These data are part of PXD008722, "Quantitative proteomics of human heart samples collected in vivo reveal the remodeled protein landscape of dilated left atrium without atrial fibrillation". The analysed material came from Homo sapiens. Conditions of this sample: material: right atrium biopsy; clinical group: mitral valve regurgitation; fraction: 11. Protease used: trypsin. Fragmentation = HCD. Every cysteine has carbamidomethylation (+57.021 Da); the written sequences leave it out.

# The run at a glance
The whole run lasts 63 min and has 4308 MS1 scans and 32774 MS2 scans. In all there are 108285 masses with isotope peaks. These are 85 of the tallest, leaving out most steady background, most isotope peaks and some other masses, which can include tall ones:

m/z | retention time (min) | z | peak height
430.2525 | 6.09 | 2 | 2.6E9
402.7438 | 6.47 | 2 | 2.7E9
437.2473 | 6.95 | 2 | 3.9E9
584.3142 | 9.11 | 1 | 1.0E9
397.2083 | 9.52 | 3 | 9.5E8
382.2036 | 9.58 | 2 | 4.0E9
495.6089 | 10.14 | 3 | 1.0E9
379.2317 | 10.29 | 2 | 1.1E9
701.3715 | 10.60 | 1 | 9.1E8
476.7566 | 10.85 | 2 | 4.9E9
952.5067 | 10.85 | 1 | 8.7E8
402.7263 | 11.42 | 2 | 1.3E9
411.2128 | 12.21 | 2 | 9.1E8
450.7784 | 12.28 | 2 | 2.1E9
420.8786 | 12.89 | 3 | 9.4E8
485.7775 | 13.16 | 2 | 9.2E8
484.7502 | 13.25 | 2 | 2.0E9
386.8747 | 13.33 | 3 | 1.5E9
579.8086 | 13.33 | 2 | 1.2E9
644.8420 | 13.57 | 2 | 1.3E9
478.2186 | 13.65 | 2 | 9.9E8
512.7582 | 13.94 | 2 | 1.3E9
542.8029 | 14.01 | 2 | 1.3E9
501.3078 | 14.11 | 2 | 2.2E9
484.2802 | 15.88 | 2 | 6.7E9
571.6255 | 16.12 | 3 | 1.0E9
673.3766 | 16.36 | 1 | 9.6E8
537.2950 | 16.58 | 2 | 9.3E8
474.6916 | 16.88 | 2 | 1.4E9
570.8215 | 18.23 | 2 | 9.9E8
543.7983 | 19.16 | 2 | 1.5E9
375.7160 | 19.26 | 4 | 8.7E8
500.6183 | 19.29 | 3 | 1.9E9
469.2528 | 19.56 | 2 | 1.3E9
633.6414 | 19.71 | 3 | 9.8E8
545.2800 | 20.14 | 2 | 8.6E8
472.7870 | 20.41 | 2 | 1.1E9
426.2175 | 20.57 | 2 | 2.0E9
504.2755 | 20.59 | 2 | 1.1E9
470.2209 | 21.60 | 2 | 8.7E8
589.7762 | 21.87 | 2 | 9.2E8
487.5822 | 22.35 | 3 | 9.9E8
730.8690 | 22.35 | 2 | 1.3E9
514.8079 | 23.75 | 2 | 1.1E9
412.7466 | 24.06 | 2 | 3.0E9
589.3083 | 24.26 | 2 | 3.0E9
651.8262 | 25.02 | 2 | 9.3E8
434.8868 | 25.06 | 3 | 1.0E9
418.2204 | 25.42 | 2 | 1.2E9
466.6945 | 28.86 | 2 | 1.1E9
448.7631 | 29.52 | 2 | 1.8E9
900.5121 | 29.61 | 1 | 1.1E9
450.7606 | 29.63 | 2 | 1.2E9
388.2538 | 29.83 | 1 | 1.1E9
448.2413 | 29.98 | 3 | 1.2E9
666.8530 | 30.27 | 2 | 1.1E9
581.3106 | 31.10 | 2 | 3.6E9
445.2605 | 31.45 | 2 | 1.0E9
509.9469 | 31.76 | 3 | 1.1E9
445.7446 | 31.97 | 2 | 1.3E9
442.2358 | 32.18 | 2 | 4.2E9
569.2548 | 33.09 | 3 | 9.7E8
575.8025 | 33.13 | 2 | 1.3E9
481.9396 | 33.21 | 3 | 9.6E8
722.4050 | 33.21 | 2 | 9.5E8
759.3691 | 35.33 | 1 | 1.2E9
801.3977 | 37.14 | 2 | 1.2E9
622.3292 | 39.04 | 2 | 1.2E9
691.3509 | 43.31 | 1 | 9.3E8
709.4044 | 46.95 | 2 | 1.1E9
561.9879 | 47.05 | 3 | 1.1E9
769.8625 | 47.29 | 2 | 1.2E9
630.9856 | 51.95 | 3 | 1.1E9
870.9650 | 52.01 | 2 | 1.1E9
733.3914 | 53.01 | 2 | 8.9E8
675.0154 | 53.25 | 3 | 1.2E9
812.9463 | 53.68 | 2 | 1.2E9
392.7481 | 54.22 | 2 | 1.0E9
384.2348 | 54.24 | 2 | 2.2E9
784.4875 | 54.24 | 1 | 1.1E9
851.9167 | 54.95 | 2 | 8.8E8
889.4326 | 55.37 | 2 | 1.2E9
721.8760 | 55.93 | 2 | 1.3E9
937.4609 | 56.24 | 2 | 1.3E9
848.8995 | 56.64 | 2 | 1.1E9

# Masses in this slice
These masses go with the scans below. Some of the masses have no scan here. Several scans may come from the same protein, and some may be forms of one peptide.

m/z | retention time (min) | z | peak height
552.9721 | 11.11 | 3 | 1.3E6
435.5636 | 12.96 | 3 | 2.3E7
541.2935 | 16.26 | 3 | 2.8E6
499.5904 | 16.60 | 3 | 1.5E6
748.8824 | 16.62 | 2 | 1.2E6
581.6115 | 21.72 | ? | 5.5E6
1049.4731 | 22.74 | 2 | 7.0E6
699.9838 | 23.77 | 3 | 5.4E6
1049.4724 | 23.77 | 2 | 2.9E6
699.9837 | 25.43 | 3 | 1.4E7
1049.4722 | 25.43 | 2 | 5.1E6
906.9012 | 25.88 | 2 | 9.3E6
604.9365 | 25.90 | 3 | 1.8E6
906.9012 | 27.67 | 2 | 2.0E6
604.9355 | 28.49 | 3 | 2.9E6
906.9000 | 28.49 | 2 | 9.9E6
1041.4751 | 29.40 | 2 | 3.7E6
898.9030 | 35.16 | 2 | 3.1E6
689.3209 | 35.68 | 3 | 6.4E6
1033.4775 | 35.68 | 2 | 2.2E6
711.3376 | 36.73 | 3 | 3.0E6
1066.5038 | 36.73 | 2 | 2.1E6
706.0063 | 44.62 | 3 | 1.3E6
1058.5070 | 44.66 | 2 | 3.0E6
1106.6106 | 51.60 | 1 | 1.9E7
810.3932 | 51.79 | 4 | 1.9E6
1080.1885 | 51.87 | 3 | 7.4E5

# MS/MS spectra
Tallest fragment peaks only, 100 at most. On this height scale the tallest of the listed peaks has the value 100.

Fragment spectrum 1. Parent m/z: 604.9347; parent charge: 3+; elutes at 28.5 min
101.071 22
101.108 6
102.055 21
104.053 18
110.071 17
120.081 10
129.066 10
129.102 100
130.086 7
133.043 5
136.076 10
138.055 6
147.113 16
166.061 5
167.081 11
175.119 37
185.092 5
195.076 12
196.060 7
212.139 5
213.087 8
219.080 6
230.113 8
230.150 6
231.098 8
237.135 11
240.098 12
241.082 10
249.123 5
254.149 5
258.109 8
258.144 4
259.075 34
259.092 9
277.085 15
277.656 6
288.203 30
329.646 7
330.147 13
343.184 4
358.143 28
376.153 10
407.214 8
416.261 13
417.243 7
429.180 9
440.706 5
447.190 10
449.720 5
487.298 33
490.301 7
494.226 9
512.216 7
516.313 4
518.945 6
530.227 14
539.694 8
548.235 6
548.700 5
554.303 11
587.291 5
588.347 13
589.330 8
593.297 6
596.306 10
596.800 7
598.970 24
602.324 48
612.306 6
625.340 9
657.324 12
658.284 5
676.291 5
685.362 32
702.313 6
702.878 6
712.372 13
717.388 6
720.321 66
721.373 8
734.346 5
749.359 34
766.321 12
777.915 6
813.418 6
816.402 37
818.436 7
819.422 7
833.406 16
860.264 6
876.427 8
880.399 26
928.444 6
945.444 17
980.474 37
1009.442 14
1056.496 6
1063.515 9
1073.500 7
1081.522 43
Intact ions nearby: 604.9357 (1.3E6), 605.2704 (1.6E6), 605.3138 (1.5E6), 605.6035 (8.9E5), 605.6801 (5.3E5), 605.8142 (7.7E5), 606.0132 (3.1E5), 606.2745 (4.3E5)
Proposed peptides: {"EM[Oxidation]VATQQEMM[Oxidation]DAQLR": "98%"}
Protein: NADH dehydrogenase [ubiquinone] 1 beta subcomplex subunit 7 (NDUFB7, P17568)
Fragment assignments:
602.324,y5
816.402,y7-CH4SO
175.119,y1
259.075,b2-H2O
749.359,y6
487.298,y4
685.362,y6-CH4SO
288.203,y2
358.143,b3-H2O
880.399,y7
101.071,immonium Q
102.055,a1
104.053,immonium M
945.444,y8-CH4SO
277.085,b2
530.227,b5-H2O
1009.442,y8
416.261,y3
376.153,b3
447.190,b4
429.180,b4-H2O
213.087,b2-CH4SO
1073.500,y9-CH4SO
548.235,b5
676.291,b6
440.706,y7++
658.284,b6-H2O

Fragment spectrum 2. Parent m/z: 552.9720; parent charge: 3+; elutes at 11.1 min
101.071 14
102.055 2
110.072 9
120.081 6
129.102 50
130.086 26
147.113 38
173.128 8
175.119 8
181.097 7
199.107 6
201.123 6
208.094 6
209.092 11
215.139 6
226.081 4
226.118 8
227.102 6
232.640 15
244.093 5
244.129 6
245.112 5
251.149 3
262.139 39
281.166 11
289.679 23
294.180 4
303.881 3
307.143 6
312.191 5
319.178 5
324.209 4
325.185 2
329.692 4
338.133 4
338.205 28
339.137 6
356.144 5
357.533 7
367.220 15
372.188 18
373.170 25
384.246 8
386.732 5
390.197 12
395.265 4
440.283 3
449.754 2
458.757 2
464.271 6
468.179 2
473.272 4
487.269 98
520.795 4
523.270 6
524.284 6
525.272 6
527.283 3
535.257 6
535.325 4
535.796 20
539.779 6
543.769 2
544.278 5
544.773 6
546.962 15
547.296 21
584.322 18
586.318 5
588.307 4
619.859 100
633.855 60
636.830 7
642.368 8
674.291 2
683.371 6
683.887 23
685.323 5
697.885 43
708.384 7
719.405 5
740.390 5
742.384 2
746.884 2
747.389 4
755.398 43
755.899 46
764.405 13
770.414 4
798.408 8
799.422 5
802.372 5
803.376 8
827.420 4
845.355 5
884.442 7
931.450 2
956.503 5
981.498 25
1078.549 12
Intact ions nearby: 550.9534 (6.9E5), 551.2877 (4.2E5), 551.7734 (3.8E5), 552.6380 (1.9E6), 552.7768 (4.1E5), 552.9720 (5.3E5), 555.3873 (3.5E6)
Proposed peptides: {"RRAPPPPGSGPPVQDK with an M+1 precursor": "99%"}
Protein: Protein cordon-bleu (COBL, O75128)
Fragment assignments:
487.269,b10++
633.855,b13++
129.102,y1-H2O
755.899,b15++ isotope
755.398,b15++
697.885,b14++
262.139,y2
147.113,y1
338.205,b6++
130.086,y1-NH3
373.170,y3-NH3
981.498,y10
289.679,b5++
547.296,prec-NH3+++ isotope
535.796,b11++
584.322,b12++
372.188,y3-H2O
232.640,b4-NH3++
546.962,prec-NH3+++
367.220,b3-NH3
101.071,immonium Q
1078.549,y11
390.197,y3
281.166,b5-NH3++
384.246,b3
636.830,y13++
884.442,y9
683.371,y6
464.271,b4-NH3
539.779,y11++
244.129,y2-H2O
244.093,int. QD
740.390,y7
956.503,b10-NH3
245.112,y2-NH3
586.318,y5
386.732,b7++
588.307,y12++
827.420,y8
329.692,b6-NH3++
294.180,int. PPV
747.389,b15-NH3++ isotope
527.283,b11-NH3++
458.757,b9++
325.185,int. PVQ
449.754,b9-H2O++
746.884,b15-NH3++

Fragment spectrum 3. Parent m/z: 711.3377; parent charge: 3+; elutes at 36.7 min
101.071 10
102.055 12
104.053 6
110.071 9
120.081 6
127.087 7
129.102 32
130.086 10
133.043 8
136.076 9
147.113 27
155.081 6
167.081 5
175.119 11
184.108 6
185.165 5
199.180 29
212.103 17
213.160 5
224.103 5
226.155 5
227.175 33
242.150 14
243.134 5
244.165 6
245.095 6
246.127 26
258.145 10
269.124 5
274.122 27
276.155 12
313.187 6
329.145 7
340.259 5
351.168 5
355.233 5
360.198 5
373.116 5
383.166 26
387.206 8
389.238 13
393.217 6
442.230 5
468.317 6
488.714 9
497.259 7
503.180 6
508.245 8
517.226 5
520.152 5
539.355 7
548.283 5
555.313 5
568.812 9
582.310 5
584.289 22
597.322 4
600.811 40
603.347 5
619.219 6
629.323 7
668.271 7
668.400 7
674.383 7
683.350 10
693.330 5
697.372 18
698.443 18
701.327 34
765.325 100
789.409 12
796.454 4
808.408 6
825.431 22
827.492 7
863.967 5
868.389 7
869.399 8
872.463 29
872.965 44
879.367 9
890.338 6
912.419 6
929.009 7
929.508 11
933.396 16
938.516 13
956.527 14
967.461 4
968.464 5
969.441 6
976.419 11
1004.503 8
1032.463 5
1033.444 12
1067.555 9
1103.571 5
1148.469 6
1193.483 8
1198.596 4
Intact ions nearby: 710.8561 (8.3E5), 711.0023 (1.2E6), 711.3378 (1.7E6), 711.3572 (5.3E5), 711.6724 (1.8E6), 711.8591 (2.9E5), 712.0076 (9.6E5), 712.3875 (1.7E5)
Proposed peptides: {"LLIQAEQTSDGPNPCDM[Oxidation]VK": "99%"}
Protein: Voltage-dependent calcium channel subunit alpha-2/delta-1 (CACNA2D1, P54289)
Fragment assignments:
765.325,y6
701.327,y6-CH4SO
227.175,b2
129.102,y1-H2O
199.180,a2
147.113,y1
383.166,y6++
1033.444,y9
102.055,immonium E
976.419,y8
101.071,immonium Q
130.086,y1-NH3
879.367,y7
488.714,y8++
133.043,immonium C(cam)
508.245,y4
539.355,b5
668.400,b6
668.271,y5
329.145,int. QAE
969.441,y9-CH4SO
104.053,immonium M
912.419,y8-CH4SO
619.219,int. PCDM[Oxidation]V
393.217,y3
1148.469,y10
313.187,int. IQA
468.317,b4
355.233,int. LIQ
351.168,y6-CH4SO++
340.259,b3
520.152,int. PCDM[Oxidation]
373.116,int. PCD
269.124,int. GPN
517.226,y9++
442.230,int. IQAE
796.454,b7

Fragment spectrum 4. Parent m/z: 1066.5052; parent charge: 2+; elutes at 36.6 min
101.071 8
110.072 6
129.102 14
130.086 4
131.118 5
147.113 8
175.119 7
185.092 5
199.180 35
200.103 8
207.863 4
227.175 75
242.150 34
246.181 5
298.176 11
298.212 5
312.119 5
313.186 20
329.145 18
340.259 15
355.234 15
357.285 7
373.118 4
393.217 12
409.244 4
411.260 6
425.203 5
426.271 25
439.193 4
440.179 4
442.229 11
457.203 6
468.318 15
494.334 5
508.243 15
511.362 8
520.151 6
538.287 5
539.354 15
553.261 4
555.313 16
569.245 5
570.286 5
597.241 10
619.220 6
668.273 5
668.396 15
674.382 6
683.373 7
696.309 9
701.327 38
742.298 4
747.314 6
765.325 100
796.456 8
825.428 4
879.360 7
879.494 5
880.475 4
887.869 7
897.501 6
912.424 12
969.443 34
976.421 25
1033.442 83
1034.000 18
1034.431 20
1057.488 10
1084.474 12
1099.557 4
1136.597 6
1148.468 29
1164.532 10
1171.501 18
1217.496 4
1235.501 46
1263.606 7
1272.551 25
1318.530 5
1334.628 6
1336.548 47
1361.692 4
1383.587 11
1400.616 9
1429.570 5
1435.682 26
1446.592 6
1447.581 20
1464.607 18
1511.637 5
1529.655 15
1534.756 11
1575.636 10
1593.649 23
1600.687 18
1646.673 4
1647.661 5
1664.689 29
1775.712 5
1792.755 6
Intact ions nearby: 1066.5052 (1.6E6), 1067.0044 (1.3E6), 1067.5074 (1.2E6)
The same neutral mass as scan 3, in a different charge state and at about the same time. The peaks in common include scan 3's y1, y3, y4, y5, y6, y8, y9 and y10.
Proposed peptides: {"LLIQAEQTSDGPNPCDM[Oxidation]VK": "99%"}
Protein: Voltage-dependent calcium channel subunit alpha-2/delta-1 (CACNA2D1, P54289)
Fragment assignments:
765.325,y6
1033.442,y9
227.175,b2
1336.548,y12
1235.501,y11
701.327,y6-CH4SO
199.180,a2
969.443,y9-CH4SO
242.150,int. IQ
1664.689,y15
1148.468,y10
976.421,y8
1272.551,y12-CH4SO
426.271,int. LIQA
1593.649,y14
313.186,int. IQA
1447.581,y13-NH3
1464.607,y13
1600.687,y15-CH4SO
329.145,int. QAE
1171.501,y11-CH4SO
1529.655,y14-CH4SO
539.354,b5
355.234,int. LIQ
508.243,y4
340.259,b3
468.318,b4
668.396,b6
129.102,y1-H2O
393.217,y3
1084.474,y10-CH4SO
912.424,y8-CH4SO
442.229,int. IQAE
1575.636,y14-H2O
1057.488,prec-H2O++
1400.616,y13-CH4SO
101.071,immonium Q
200.103,int. QA
796.456,b7
147.113,y1
511.362,a5
887.869,y16-H2O++
457.203,int. QAEQ
520.151,int. PCDM[Oxidation]
747.314,y6-H2O
1792.755,y16
1446.592,y13-H2O
619.220,int. PCDM[Oxidation]V
897.501,b8
1775.712,y16-NH3
879.494,b8-H2O
1647.661,y15-NH3
1318.530,y12-H2O
246.181,y2
668.273,y5
1217.496,y11-H2O
1099.557,b10
130.086,y1-NH3
373.118,int. PCD
1646.673,y15-H2O
880.475,b8-NH3

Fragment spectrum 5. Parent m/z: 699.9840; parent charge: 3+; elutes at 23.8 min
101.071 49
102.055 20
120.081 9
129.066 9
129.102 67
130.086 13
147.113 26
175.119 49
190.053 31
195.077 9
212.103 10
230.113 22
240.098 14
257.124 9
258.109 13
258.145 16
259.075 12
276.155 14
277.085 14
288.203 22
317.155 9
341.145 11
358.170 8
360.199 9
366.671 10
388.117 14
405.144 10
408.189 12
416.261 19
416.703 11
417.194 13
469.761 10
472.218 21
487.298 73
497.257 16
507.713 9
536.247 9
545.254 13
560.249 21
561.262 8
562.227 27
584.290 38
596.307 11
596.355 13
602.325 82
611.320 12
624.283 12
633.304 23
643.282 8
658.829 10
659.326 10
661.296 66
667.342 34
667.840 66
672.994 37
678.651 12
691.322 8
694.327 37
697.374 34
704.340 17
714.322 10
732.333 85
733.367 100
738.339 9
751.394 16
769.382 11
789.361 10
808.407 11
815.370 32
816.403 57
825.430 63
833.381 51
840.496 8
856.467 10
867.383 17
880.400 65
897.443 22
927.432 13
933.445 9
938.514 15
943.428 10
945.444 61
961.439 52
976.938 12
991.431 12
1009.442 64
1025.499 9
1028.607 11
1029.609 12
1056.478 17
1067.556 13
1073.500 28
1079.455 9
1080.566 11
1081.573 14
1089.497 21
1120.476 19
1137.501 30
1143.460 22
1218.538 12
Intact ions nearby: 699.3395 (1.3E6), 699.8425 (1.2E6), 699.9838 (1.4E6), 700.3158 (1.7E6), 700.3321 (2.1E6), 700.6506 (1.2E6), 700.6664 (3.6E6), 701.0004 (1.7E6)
Compared with scan 1, the neutral mass is about 285.15 Da heavier. Shared peaks include that scan's y1, y2, y3, y4, y5, y7 and y8. Moved by the same mass: that scan's b2 to 562.227 (b4 here), b3 to 661.296 (b5 here), b4 to 732.333 (b6 here), b5 to 833.381 (b7 here), b6 to 961.439 (b8 here).
Proposed peptides: {"EREM[Oxidation]VATQQEM[Oxidation]MDAQLR": "95%", "EREM[Oxidation]VATQQEMM[Oxidation]DAQLR": "5%"}
Protein: NADH dehydrogenase [ubiquinone] 1 beta subcomplex subunit 7 (NDUFB7, P17568)
Fragment assignments under the best match:
733.367,y6
732.333,b6
602.325,y5
487.298,y4
661.296,b5
880.400,y7
1009.442,y8
945.444,y8-CH4SO
816.403,y7-CH4SO
961.439,b8
833.381,b7
101.071,immonium Q
175.119,y1
815.370,b7-H2O
1137.501,y9
1073.500,y9-CH4SO
562.227,b4
633.304,a5
230.113,int. TQ
897.443,b8-CH4SO
288.203,y2
1089.497,b9
560.249,y9-H2O++
472.218,b8-H2O++
102.055,a1
416.261,y3
1120.476,y9-NH3
704.340,a6
277.085,int. EM[Oxidation]
240.098,int. QE-H2O
545.254,b9++
258.109,int. QE
417.194,b7++
259.075,int. EM[Oxidation]-H2O
624.283,y10-H2O++
1218.538,b10
408.189,b7-H2O++
991.431,y8-H2O
678.651,prec-CH4SO+++
769.382,b7-CH4SO
405.144,int. QEM[Oxidation]
212.103,int. TQ-H2O
714.322,b6-H2O
943.428,b8-H2O
366.671,b6++
933.445,a8
1025.499,b9-CH4SO
536.247,b9-H2O++
257.124,int. QQ
358.170,int. TQQ
643.282,b5-H2O

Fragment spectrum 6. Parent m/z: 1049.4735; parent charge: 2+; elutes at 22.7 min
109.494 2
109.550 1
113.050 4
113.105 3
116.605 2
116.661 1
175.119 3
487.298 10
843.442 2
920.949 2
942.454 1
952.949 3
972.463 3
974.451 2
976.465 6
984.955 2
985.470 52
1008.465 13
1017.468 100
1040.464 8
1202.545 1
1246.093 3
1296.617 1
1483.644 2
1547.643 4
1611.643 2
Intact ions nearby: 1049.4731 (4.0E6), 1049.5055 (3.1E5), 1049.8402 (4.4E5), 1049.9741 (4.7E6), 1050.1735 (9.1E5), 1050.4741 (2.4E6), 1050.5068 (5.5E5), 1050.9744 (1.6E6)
Proposed peptides: {"EREMVATQQEM[Oxidation]M[Oxidation]DAQLR": "80%", "EREM[Oxidation]VATQQEM[Oxidation]MDAQLR": "5%", "EREM[Oxidation]VATQQEMM[Oxidation]DAQLR": "5%"}
Protein: NADH dehydrogenase [ubiquinone] 1 beta subcomplex subunit 7 (NDUFB7, P17568)
Fragment assignments under the best match:
1017.468,prec-CH4SO++
487.298,y4
1040.464,prec-H2O++
1547.643,b13-CH4SO
952.949,y16-CH4SO++
175.119,y1
1611.643,b13
984.955,y16++
1202.545,b10

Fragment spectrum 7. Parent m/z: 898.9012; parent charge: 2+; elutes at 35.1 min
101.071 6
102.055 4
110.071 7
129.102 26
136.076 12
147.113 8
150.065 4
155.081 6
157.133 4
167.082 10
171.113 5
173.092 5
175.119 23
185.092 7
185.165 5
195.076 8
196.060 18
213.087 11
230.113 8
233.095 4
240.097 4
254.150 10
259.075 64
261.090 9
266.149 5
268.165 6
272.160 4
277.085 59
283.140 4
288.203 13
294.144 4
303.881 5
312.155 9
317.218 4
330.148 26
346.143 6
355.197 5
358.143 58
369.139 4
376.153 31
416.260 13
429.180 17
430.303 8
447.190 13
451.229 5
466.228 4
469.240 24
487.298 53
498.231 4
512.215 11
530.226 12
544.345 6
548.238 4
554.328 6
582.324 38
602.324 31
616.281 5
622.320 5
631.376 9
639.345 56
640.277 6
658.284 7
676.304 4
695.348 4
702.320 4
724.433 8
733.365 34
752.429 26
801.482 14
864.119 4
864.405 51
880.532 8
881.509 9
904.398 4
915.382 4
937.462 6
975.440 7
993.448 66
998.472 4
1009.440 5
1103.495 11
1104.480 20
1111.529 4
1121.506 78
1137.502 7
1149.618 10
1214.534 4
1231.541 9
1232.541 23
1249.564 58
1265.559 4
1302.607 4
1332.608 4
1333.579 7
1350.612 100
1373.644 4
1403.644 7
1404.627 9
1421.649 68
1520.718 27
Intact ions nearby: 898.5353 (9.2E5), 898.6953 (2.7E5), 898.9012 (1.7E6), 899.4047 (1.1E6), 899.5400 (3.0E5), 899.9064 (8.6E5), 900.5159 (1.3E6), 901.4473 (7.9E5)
Compared with scan 1, this peptide measures about 15.99 Da lighter. Shared peaks include scan 1's b3, b4, b5, y1, y2, y3, y4 and y5. Shifted by that mass: that scan's y6 to 733.365, y7 to 864.405, y8 to 993.448.
Proposed peptides: {"EM[Oxidation]VATQQEMMDAQLR": "99%"}
Protein: NADH dehydrogenase [ubiquinone] 1 beta subcomplex subunit 7 (NDUFB7, P17568)
Fragment assignments:
1350.612,y11
1121.506,y9
1421.649,y12
993.448,y8
259.075,b2-H2O
277.085,b2
1249.564,y10
358.143,b3-H2O
487.298,y4
864.405,y7
733.365,y6
376.153,b3
602.324,y5
1520.718,y13
1232.541,y10-NH3
175.119,y1
1104.480,y9-NH3
429.180,b4-H2O
447.190,b4
288.203,y2
416.260,y3
530.226,b5-H2O
213.087,b2-CH4SO
1103.495,y9-H2O
254.150,int. VAT-H2O
312.155,b3-CH4SO
261.090,int. EM
1404.627,y12-NH3
230.113,int. TQ
1333.579,y11-NH3
658.284,b6-H2O
1403.644,y12-H2O
975.440,y8-H2O
155.081,int. AT-H2O
101.071,immonium Q
173.092,int. AT
616.281,y10-H2O++
171.113,int. VA
272.160,int. VAT
102.055,a1
915.382,b8-H2O
1332.608,y11-H2O
548.238,b5
702.320,y12-H2O++
233.095,int. EM-CO

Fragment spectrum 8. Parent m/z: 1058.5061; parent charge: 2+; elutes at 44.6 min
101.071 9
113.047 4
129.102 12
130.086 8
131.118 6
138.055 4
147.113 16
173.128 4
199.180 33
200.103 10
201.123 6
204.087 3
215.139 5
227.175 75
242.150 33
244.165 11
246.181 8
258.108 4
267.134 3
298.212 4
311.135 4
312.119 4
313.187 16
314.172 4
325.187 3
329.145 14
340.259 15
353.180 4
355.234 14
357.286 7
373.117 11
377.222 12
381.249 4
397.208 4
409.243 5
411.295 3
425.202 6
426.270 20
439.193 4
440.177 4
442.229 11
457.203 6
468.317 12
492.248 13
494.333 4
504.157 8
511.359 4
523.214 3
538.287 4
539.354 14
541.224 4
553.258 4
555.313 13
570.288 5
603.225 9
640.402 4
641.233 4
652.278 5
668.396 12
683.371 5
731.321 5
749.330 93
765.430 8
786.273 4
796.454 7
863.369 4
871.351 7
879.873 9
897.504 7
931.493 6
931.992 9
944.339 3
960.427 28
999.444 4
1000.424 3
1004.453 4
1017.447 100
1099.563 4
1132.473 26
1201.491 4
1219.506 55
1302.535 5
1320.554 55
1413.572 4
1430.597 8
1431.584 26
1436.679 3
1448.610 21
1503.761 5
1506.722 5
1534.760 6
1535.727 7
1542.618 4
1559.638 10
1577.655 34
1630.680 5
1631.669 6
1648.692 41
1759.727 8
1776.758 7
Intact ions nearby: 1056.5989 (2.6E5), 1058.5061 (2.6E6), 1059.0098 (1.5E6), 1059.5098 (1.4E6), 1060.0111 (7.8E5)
Compared with scan 3, this peptide measures about 15.99 Da lighter. Shared peaks include scan 3's b2, b3, b4, b5, b6, b7 and y1. Moved by the same mass: that scan's y3 to 377.222, y4 to 492.248, y5 to 652.278, y6 to 749.330, y7 to 863.369.
Proposed peptides: {"LLIQAEQTSDGPNPCDMVK": "99%"}
Protein: Voltage-dependent calcium channel subunit alpha-2/delta-1 (CACNA2D1, P54289)
Fragment assignments:
1017.447,y9
749.330,y6
227.175,b2
1219.506,y11
1320.554,y12
1648.692,y15
1577.655,y14
199.180,a2
242.150,int. IQ
960.427,y8
1431.584,y13-NH3
1132.473,y10
1448.610,y13
426.270,int. LIQA
147.113,y1
313.187,int. IQA
340.259,b3
355.234,int. LIQ
539.354,b5
329.145,int. QAE
492.248,y4
468.317,b4
377.222,y3
129.102,y1-H2O
668.396,b6
442.229,int. IQAE
373.117,int. PCD
1559.638,y14-H2O
200.103,int. QA
603.225,int. PCDMV
101.071,immonium Q
879.873,y16-H2O++
1430.597,y13-H2O
1759.727,y16-NH3
504.157,int. PCDM
130.086,y1-NH3
246.181,y2
796.454,b7
897.504,b8
1776.758,y16
1631.669,y15-NH3
457.203,int. QAEQ
652.278,y5
731.321,y6-H2O
1302.535,y12-H2O
1630.680,y15-H2O
863.369,y7
511.359,a5
1099.563,b10
1201.491,y11-H2O
311.135,int. QAE-H2O
999.444,y9-H2O
258.108,int. EQ
640.402,a6
1000.424,y9-NH3

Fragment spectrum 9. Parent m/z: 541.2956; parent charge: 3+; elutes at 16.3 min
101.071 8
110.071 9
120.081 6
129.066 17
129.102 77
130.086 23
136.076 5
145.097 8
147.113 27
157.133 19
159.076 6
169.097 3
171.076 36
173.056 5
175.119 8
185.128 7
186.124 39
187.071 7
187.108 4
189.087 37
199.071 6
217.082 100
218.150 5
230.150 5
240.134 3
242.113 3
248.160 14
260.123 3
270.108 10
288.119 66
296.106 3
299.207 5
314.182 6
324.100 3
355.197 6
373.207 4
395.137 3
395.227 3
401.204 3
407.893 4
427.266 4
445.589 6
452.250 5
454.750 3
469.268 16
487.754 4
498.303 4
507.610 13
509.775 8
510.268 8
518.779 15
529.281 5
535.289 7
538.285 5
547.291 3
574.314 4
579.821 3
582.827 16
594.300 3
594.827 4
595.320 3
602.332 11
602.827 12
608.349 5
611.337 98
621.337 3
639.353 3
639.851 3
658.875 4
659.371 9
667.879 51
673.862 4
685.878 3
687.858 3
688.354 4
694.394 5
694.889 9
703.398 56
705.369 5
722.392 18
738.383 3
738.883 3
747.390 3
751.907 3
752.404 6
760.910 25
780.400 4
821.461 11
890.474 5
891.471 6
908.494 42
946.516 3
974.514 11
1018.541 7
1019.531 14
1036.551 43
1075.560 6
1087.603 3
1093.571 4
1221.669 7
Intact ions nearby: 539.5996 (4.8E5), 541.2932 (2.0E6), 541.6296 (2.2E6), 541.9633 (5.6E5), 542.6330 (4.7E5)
Proposed peptides: {"TDALGKQSVNRGFTK": "99%"}
Protein: ATP synthase mitochondrial F1 complex assembly factor 1 (ATPAF1, Q5TC12)
Fragment assignments:
217.082,b2
611.337,y11++
129.102,y1-H2O
288.119,b3
703.398,y13++
667.879,y12++
1036.551,y9
908.494,y8
186.124,int. GK
189.087,a2
147.113,y1
760.910,y14++
130.086,y1-NH3
157.133,int. AL-CO
722.392,y6
582.827,y10++
469.268,y13+++
518.779,y9++
248.160,y2
1019.531,y9-NH3
507.610,y14+++
602.827,y11-NH3++
821.461,y7
602.332,y11-H2O++
270.108,b3-H2O
659.371,y12-NH3++
694.889,y13-NH3++
101.071,immonium Q
510.268,y9-NH3++
509.775,y9-H2O++
185.128,int. AL
1018.541,y9-H2O
1221.669,y11
535.289,prec-H2O+++
187.071,int. DA
159.076,int. DA-CO
199.071,b2-H2O
314.182,int. GKQ
891.471,y8-NH3
445.589,y12+++
752.404,y14-NH3++
120.081,immonium F
608.349,y5
299.207,int. LGK
230.150,y2-H2O
694.394,y13-H2O++
452.250,y4
705.369,y6-NH3
373.207,a4
187.108,int. SV
427.266,int. LGKQ
574.314,y10-NH3++
658.875,y12-H2O++
688.354,b13++ isotope
169.097,int. SV-H2O
751.907,y14-H2O++
738.883,b14++ isotope
687.858,b13++
395.227,y3
454.750,y8++
260.123,a3
738.383,b14++
401.204,b4

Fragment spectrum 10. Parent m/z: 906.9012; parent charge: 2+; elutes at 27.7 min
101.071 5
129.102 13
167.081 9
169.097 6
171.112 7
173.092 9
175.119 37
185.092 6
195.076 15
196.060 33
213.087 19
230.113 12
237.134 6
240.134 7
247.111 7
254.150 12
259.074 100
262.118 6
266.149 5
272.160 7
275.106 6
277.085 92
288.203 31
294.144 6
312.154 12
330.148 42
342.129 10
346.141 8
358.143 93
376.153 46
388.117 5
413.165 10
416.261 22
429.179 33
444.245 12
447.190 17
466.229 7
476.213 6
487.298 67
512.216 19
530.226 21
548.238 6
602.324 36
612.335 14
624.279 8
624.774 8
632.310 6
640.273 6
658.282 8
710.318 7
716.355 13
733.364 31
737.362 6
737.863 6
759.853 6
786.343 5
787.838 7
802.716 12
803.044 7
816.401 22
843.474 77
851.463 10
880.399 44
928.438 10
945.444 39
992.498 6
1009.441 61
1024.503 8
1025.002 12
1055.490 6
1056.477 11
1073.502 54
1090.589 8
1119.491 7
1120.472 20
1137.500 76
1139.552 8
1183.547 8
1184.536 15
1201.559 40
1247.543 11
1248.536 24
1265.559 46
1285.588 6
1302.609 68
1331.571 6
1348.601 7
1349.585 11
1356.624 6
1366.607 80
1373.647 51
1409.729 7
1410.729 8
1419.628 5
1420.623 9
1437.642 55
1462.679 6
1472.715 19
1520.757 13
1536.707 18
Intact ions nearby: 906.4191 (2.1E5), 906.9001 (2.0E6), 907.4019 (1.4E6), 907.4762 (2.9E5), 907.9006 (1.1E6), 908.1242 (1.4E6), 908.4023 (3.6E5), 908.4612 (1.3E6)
The same neutral mass as scan 1, in a different charge state. A modification may sit on another residue here, which would move the fragments between the two sites. Shared peaks include that scan's b5, y1, y2, y3, y4, y5, y7 and y8.
Proposed peptides: {"EM[Oxidation]VATQQEM[Oxidation]MDAQLR": "95%"}
Protein: NADH dehydrogenase [ubiquinone] 1 beta subcomplex subunit 7 (NDUFB7, P17568)
Fragment assignments:
259.074,b2-H2O
358.143,b3-H2O
277.085,b2
1366.607,y11
1137.500,y9
1302.609,y11-CH4SO
487.298,y4
1009.441,y8
1437.642,y12
1073.502,y9-CH4SO
1373.647,y12-CH4SO
376.153,b3
1265.559,y10
880.399,y7
1201.559,y10-CH4SO
945.444,y8-CH4SO
175.119,y1
602.324,y5
429.179,b4-H2O
733.364,y6
288.203,y2
1248.536,y10-NH3
416.261,y3
816.401,y7-CH4SO
530.226,b5-H2O
1120.472,y9-NH3
213.087,b2-CH4SO
1472.715,y13-CH4SO
1536.707,y13
447.190,b4
230.113,int. TQ
254.150,int. VAT-H2O
312.154,b3-CH4SO
1349.585,y11-NH3
1247.543,y10-H2O
1420.623,y12-NH3
173.092,int. AT
624.774,y10-NH3++
624.279,y10-H2O++
658.282,b6-H2O
171.112,int. VA
272.160,int. VAT
710.318,y12-H2O++
247.111,int. M[Oxidation]V
1119.491,y9-H2O
1348.601,y11-H2O
548.238,b5
759.853,y13-H2O++
1419.628,y12-H2O
101.071,immonium Q
786.343,b7-H2O

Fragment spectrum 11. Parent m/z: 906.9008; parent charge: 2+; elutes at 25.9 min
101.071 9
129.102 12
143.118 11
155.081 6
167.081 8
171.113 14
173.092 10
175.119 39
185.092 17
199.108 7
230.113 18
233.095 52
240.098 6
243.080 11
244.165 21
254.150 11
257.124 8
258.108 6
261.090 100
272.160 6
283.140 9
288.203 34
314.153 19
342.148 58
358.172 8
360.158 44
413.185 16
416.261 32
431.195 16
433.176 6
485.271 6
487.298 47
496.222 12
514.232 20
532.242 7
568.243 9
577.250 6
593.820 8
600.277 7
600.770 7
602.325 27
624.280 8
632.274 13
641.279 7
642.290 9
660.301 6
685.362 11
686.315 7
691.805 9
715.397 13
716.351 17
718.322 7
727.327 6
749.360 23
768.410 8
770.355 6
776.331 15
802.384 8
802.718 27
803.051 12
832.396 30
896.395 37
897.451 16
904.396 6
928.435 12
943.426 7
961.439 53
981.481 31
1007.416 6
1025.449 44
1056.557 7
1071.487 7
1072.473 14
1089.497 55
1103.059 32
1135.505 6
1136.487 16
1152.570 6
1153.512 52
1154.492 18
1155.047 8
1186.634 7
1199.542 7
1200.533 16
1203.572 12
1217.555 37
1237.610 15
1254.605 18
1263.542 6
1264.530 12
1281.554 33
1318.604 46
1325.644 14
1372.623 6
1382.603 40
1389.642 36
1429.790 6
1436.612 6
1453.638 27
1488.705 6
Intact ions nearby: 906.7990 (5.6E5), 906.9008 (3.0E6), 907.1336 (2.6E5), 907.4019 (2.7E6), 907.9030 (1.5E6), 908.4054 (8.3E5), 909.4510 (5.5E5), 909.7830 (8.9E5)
The same precursor as scan 10, but 2 min earlier. A modification may sit on another residue here, which would move the fragments between the two sites. Shared peaks include that scan's y1, y2, y3, y4 and y5.
Proposed peptides: {"EMVATQQEM[Oxidation]M[Oxidation]DAQLR": "99%"}
Protein: NADH dehydrogenase [ubiquinone] 1 beta subcomplex subunit 7 (NDUFB7, P17568)
Fragment assignments:
261.090,b2
342.148,b3-H2O
1089.497,y9-CH4SO
961.439,y8-CH4SO
233.095,a2
487.298,y4
1318.604,y11-CH4SO
360.158,b3
1382.603,y11
175.119,y1
1217.555,y10-CH4SO
896.395,y7
1389.642,y12-CH4SO
288.203,y2
1281.554,y10
416.261,y3
832.396,y7-CH4SO
1453.638,y12
602.325,y5
749.360,y6
514.232,b5-H2O
230.113,int. TQ
413.185,b4-H2O
431.195,b4
171.113,int. VA
632.274,y10-H2O++
1264.530,y10-NH3
243.080,b2-H2O
254.150,int. VAT-H2O
685.362,y6-CH4SO
143.118,int. VA-CO
173.092,int. AT
691.805,y11++
642.290,b6-H2O
568.243,y9-H2O++
101.071,immonium Q
358.172,int. TQQ
257.124,int. QQ
718.322,y12-H2O++
532.242,b5
641.279,y10++
240.098,int. QE-H2O
272.160,int. VAT
770.355,b7-H2O
1263.542,y10-H2O
727.327,y12++
155.081,int. AT-H2O
660.301,b6
258.108,int. QE
577.250,y9++
1488.705,y13-CH4SO
1436.612,y12-NH3

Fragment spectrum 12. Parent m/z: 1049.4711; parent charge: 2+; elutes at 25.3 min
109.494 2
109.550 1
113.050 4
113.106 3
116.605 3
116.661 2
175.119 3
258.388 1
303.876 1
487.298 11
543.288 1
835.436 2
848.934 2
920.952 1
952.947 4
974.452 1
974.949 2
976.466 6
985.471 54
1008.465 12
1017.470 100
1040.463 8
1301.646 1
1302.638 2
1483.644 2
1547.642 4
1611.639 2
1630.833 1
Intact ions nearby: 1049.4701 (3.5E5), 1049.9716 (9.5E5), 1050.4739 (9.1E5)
Proposed peptides: {"EREM[Oxidation]VATQQEM[Oxidation]MDAQLR": "20%", "EREMVATQQEM[Oxidation]M[Oxidation]DAQLR": "20%", "EREM[Oxidation]VATQQEMM[Oxidation]DAQLR": "20%"}
Protein: NADH dehydrogenase [ubiquinone] 1 beta subcomplex subunit 7 (NDUFB7, P17568), if the peptide is right
Fragment assignments under the best match:
1017.470,prec-CH4SO++
487.298,y4
1040.463,prec-H2O++
1547.642,b13-CH4SO
175.119,y1
1611.639,b13

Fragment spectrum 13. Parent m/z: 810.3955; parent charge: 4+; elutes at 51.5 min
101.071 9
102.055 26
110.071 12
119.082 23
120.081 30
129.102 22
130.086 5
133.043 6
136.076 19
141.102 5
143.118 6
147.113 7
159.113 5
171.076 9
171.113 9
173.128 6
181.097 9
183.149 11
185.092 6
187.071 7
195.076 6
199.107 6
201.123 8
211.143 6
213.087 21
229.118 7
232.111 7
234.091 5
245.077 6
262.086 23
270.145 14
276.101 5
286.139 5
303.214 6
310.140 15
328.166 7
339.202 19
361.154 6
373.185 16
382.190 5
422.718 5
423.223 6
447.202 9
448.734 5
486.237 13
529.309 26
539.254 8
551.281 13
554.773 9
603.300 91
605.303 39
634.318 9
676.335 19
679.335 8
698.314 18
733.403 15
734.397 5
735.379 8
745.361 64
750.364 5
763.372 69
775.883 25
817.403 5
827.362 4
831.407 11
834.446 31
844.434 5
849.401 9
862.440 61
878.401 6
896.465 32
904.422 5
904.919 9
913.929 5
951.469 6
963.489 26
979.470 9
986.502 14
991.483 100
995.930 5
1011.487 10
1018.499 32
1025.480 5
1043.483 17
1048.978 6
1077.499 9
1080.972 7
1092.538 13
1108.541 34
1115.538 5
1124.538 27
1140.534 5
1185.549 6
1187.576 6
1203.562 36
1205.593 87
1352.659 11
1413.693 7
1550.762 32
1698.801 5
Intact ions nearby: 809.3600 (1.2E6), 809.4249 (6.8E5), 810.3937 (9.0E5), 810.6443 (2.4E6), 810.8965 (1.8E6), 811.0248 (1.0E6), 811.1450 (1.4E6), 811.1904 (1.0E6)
Proposed peptides: {"RYLGDASVEPDPLQM[Oxidation]PTFPPDYGFPERK": "99%"}
Protein: NADH dehydrogenase [ubiquinone] 1 beta subcomplex subunit 7 (NDUFB7, P17568)
Fragment assignments:
991.483,b9
603.300,y10++
1205.593,y10
763.372,b7
745.361,b7-H2O
862.440,b8
605.303,b5
1203.562,b11
1108.541,y9
896.465,y7
1018.499,y17++
1550.762,y13
834.446,a8
120.081,immonium F
1124.538,y19++
529.309,y4
963.489,a9
102.055,immonium E
775.883,y13++
129.102,y1-H2O
213.087,int. PD
339.202,int. PLQ
136.076,immonium Y
676.335,b6
698.314,int. PDPLQM[Oxidation]
373.185,b7-H2O++
733.403,y6
310.140,int. PDP
986.502,y17-CH4SO++
551.281,int. PDPLQ
486.237,int. PLQM[Oxidation]
1092.538,y19-CH4SO++
1352.659,y11
183.149,int. PL-CO
1011.487,y8
171.113,int. LG
849.401,y14++
101.071,immonium Q
181.097,int. PT-H2O
904.919,y15-NH3++
554.773,y9++
679.335,y17+++
201.123,int. VE-CO
735.379,a7
229.118,int. VE
147.113,y1
187.071,int. DA
1413.693,b13
423.223,int. PDPL
143.118,int. LG-CO
303.214,y2
1185.549,b11-H2O
1187.576,y10-H2O
211.143,int. PL
185.092,int. PD-CO
199.107,int. PT
904.422,y15-H2O++
276.101,int. QM[Oxidation]
382.190,b7++
130.086,y1-NH3
1115.538,y19-H2O++
844.434,b8-H2O
422.718,b8-H2O++
448.734,y7++
817.403,y14-CH4SO++
286.139,int. LGD

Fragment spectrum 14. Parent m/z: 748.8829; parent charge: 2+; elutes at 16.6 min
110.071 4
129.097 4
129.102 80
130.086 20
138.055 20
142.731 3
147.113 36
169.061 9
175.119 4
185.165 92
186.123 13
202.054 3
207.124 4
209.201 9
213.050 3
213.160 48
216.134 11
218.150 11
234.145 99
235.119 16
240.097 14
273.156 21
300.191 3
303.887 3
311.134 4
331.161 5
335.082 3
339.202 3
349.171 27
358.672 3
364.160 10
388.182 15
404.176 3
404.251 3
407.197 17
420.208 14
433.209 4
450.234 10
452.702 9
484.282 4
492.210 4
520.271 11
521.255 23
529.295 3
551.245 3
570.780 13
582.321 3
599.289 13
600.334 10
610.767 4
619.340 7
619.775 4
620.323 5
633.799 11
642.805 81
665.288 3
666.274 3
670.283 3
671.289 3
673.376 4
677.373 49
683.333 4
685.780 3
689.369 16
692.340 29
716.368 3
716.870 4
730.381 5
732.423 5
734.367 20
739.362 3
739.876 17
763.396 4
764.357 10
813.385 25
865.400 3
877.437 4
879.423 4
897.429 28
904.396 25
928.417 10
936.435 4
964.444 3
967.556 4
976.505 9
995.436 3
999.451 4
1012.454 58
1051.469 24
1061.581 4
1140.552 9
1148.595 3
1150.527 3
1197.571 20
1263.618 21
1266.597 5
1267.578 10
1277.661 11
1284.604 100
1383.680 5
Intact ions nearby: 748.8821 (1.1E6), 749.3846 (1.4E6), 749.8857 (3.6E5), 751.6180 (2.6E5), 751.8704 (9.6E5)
Proposed peptides: {"IVSGKDYNVTAN[Deamidated]SK": "99%"}
Protein: L-lactate dehydrogenase A chain (LDHA, P00338)
Fragment assignments:
1284.604,y12
234.145,y2
185.165,a2
642.805,y12++
129.102,y1-H2O
1012.454,y9
213.160,b2
147.113,y1
692.340,y13++
897.429,y8
349.171,y3
521.255,y5
273.156,int. SGK
1263.618,b12
130.086,y1-NH3
1197.571,y11
734.367,y7
739.876,prec-H2O++
388.182,int. SGKD
420.208,y4
570.780,y10++
186.123,int. GK
599.289,y11++
216.134,y2-H2O
633.799,y12-H2O++
1267.578,y12-NH3
600.334,b6
1140.552,y10
976.505,b9
620.323,y6
331.161,y3-H2O
1383.680,y13
1266.597,y12-H2O
763.396,b7
683.333,y13-H2O++
877.437,b8
879.423,y8-H2O
492.210,int. DYNV
1148.595,b11
582.321,b6-H2O
995.436,y9-NH3
300.191,b3
339.202,b4-H2O

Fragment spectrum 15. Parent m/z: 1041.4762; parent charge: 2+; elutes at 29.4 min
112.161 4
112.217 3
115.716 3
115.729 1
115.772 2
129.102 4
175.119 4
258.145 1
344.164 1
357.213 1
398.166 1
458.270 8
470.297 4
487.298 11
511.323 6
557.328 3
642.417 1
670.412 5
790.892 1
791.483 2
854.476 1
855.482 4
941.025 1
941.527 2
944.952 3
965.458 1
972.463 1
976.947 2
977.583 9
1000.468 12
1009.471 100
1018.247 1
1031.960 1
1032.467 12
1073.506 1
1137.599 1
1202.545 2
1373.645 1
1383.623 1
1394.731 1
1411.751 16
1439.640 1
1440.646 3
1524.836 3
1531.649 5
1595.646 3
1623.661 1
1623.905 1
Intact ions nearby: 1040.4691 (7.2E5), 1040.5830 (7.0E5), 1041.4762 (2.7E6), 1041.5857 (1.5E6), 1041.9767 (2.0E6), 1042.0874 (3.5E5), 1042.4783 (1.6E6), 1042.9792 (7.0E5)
Proposed peptides: {"EREMVATQQEM[Oxidation]MDAQLR": "45%", "EREMVATQQEMM[Oxidation]DAQLR": "45%"}
Protein: NADH dehydrogenase [ubiquinone] 1 beta subcomplex subunit 7 (NDUFB7, P17568)
Fragment assignments under the best match:
1009.471,prec-CH4SO++
1032.467,prec-H2O++
487.298,y4
1531.649,b13-CH4SO
175.119,y1
944.952,y16-CH4SO++
1595.646,b13
976.947,y16++
1202.545,b10
398.166,b3-NH3
1373.645,y12-CH4SO
1073.506,b9

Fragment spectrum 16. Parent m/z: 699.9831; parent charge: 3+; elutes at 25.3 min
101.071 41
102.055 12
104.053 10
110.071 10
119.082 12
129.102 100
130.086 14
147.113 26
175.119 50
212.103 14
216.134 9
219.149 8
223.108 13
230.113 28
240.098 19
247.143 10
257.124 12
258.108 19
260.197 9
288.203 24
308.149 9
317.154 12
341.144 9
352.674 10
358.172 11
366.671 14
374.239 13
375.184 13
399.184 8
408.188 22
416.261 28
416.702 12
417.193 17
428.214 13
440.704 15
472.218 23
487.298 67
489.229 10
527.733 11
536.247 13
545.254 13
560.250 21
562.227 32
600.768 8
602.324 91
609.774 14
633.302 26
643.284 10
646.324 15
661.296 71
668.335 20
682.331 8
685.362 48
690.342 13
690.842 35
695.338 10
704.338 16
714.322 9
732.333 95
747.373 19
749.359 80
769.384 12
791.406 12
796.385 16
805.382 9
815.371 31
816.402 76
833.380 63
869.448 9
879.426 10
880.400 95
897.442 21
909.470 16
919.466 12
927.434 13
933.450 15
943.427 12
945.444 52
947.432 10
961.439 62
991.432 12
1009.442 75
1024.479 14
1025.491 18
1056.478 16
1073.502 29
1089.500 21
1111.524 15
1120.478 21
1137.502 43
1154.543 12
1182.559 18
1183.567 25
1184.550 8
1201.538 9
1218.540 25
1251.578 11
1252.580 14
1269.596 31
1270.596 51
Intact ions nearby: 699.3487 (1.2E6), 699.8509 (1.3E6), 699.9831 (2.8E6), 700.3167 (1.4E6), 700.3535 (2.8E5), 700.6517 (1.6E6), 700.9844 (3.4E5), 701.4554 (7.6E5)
Same precursor as scan 5. A modification may sit on another residue here, which would move the fragments between the two sites. Recurring here: scan 5's y1, y2, y3, y4, y5, y7, y8 and y9.
Proposed peptides: {"EREM[Oxidation]VATQQEMM[Oxidation]DAQLR": "99%"}
Protein: NADH dehydrogenase [ubiquinone] 1 beta subcomplex subunit 7 (NDUFB7, P17568)
Fragment assignments:
880.400,y7
732.333,b6
602.324,y5
749.359,y6
816.402,y7-CH4SO
1009.442,y8
661.296,b5
487.298,y4
833.380,b7
961.439,b8
945.444,y8-CH4SO
175.119,y1
685.362,y6-CH4SO
1137.502,y9
101.071,immonium Q
562.227,b4
815.371,b7-H2O
1073.502,y9-CH4SO
416.261,y3
230.113,int. TQ
633.302,a5
1218.540,b10
288.203,y2
472.218,b8-H2O++
408.188,b7-H2O++
1120.478,y9-NH3
897.442,b8-CH4SO
560.250,y9-H2O++
1089.500,b9
668.335,b6-CH4SO
240.098,int. QE-H2O
258.108,int. QE
417.193,b7++
704.338,a6
933.450,a8
440.704,y7++
609.774,b10++
212.103,int. TQ-H2O
366.671,b6++
375.184,y6++
428.214,int. DAQL
545.254,b9++
536.247,b9-H2O++
1154.543,b10-CH4SO
991.432,y8-H2O
943.427,b8-H2O
257.124,int. QQ
769.384,b7-CH4SO
102.055,a1
358.172,int. TQQ
643.284,b5-H2O
104.053,immonium M
714.322,b6-H2O
805.382,a7
600.768,b10-H2O++

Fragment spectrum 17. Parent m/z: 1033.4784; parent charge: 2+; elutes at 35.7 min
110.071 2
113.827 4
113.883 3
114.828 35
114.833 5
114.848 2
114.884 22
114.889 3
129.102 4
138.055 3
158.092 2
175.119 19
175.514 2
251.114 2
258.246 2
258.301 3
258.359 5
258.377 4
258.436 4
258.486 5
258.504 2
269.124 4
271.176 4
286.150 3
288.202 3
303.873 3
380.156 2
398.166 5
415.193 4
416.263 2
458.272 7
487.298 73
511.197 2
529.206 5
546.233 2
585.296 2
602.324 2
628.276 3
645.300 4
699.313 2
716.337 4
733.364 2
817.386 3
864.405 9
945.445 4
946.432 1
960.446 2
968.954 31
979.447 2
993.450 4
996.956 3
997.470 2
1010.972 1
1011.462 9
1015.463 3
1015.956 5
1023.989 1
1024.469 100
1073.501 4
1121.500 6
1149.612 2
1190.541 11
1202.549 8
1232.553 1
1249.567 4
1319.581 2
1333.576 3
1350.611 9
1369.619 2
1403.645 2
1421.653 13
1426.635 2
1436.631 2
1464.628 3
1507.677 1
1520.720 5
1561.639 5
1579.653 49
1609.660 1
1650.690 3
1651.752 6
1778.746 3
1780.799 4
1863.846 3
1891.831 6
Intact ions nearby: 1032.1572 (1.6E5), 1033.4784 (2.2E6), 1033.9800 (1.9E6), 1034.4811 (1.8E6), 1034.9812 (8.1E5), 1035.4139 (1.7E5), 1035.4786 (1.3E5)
Against scan 16, this peptide measures about 31.99 Da lighter. Shared peaks include that scan's y1, y2, y3, y4 and y5.
Proposed peptides: {"EREMVATQQEMMDAQLR": "99%"}
Protein: NADH dehydrogenase [ubiquinone] 1 beta subcomplex subunit 7 (NDUFB7, P17568)
Fragment assignments:
1024.469,prec-H2O++
487.298,y4
1579.653,b13
968.954,y16++
175.119,y1
1421.653,y12
1350.611,y11
864.405,y7
1202.549,b10
1651.752,y14
1121.500,y9
1891.831,b16
398.166,b3-NH3
1520.720,y13
1561.639,b13-H2O
529.206,b4-NH3
269.124,b2-NH3
645.300,b5
945.445,b8
716.337,b6
1780.799,y15
993.450,y8
415.193,b3
271.176,y2-NH3
1249.567,y10
1073.501,b9
1333.576,b11
1778.746,b15
817.386,b7
286.150,b2
1464.628,b12
628.276,b5-NH3
1650.690,b14
1863.846,a16
288.202,y2
733.364,y6
546.233,b4
158.092,y1-NH3
602.324,y5
1436.631,a12
960.446,y16-NH3++
699.313,b6-NH3
1403.645,y12-H2O
585.296,y5-NH3
416.263,y3

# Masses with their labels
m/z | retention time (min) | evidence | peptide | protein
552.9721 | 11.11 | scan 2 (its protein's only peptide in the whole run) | RRAPPPPGSGPPVQDK with an M+1 precursor | COBL (rests on one peptide)
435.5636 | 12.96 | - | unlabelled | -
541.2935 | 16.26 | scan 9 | TDALGKQSVNRGFTK | ATPAF1
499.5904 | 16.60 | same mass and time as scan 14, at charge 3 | IVSGKDYNVTAN[Deamidated]SK | LDHA
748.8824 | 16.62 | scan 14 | IVSGKDYNVTAN[Deamidated]SK | LDHA
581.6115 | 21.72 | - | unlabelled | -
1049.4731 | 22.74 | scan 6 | EREMVATQQEM[Oxidation]M[Oxidation]DAQLR (site uncertain) | NDUFB7
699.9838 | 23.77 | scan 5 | EREM[Oxidation]VATQQEM[Oxidation]MDAQLR (site uncertain) | NDUFB7
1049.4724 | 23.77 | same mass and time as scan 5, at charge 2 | EREM[Oxidation]VATQQEM[Oxidation]MDAQLR (site uncertain) | NDUFB7
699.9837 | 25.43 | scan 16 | EREM[Oxidation]VATQQEMM[Oxidation]DAQLR | NDUFB7
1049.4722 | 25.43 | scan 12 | EREM[Oxidation]VATQQEM[Oxidation]MDAQLR (only a guess) | NDUFB7, if the peptide is right
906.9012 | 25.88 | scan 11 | EMVATQQEM[Oxidation]M[Oxidation]DAQLR | NDUFB7
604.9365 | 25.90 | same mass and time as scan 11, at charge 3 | EMVATQQEM[Oxidation]M[Oxidation]DAQLR | NDUFB7
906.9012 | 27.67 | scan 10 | EM[Oxidation]VATQQEM[Oxidation]MDAQLR | NDUFB7
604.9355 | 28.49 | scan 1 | EM[Oxidation]VATQQEMM[Oxidation]DAQLR | NDUFB7
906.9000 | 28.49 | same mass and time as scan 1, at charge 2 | EM[Oxidation]VATQQEMM[Oxidation]DAQLR | NDUFB7
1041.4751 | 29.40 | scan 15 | EREMVATQQEM[Oxidation]MDAQLR (site uncertain) | NDUFB7
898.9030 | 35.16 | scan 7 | EM[Oxidation]VATQQEMMDAQLR | NDUFB7
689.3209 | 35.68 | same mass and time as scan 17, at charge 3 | EREMVATQQEMMDAQLR | NDUFB7
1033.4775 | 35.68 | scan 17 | EREMVATQQEMMDAQLR | NDUFB7
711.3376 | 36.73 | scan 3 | LLIQAEQTSDGPNPCDM[Oxidation]VK | CACNA2D1
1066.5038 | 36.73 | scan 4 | LLIQAEQTSDGPNPCDM[Oxidation]VK | CACNA2D1
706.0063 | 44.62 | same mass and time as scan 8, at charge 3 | LLIQAEQTSDGPNPCDMVK | CACNA2D1
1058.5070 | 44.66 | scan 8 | LLIQAEQTSDGPNPCDMVK | CACNA2D1
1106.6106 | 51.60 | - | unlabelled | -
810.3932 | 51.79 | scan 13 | RYLGDASVEPDPLQM[Oxidation]PTFPPDYGFPERK | NDUFB7
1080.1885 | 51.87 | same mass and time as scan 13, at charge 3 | RYLGDASVEPDPLQM[Oxidation]PTFPPDYGFPERK | NDUFB7

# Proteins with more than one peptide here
- Scans 1, 5, 6, 7, 10, 11, 13, 15, 16 and 17: 3 peptides of NADH dehydrogenase [ubiquinone] 1 beta subcomplex subunit 7 (NDUFB7, P17568). These scans cover residues 8-52 of its 137 residues. Scan 12 may belong here too.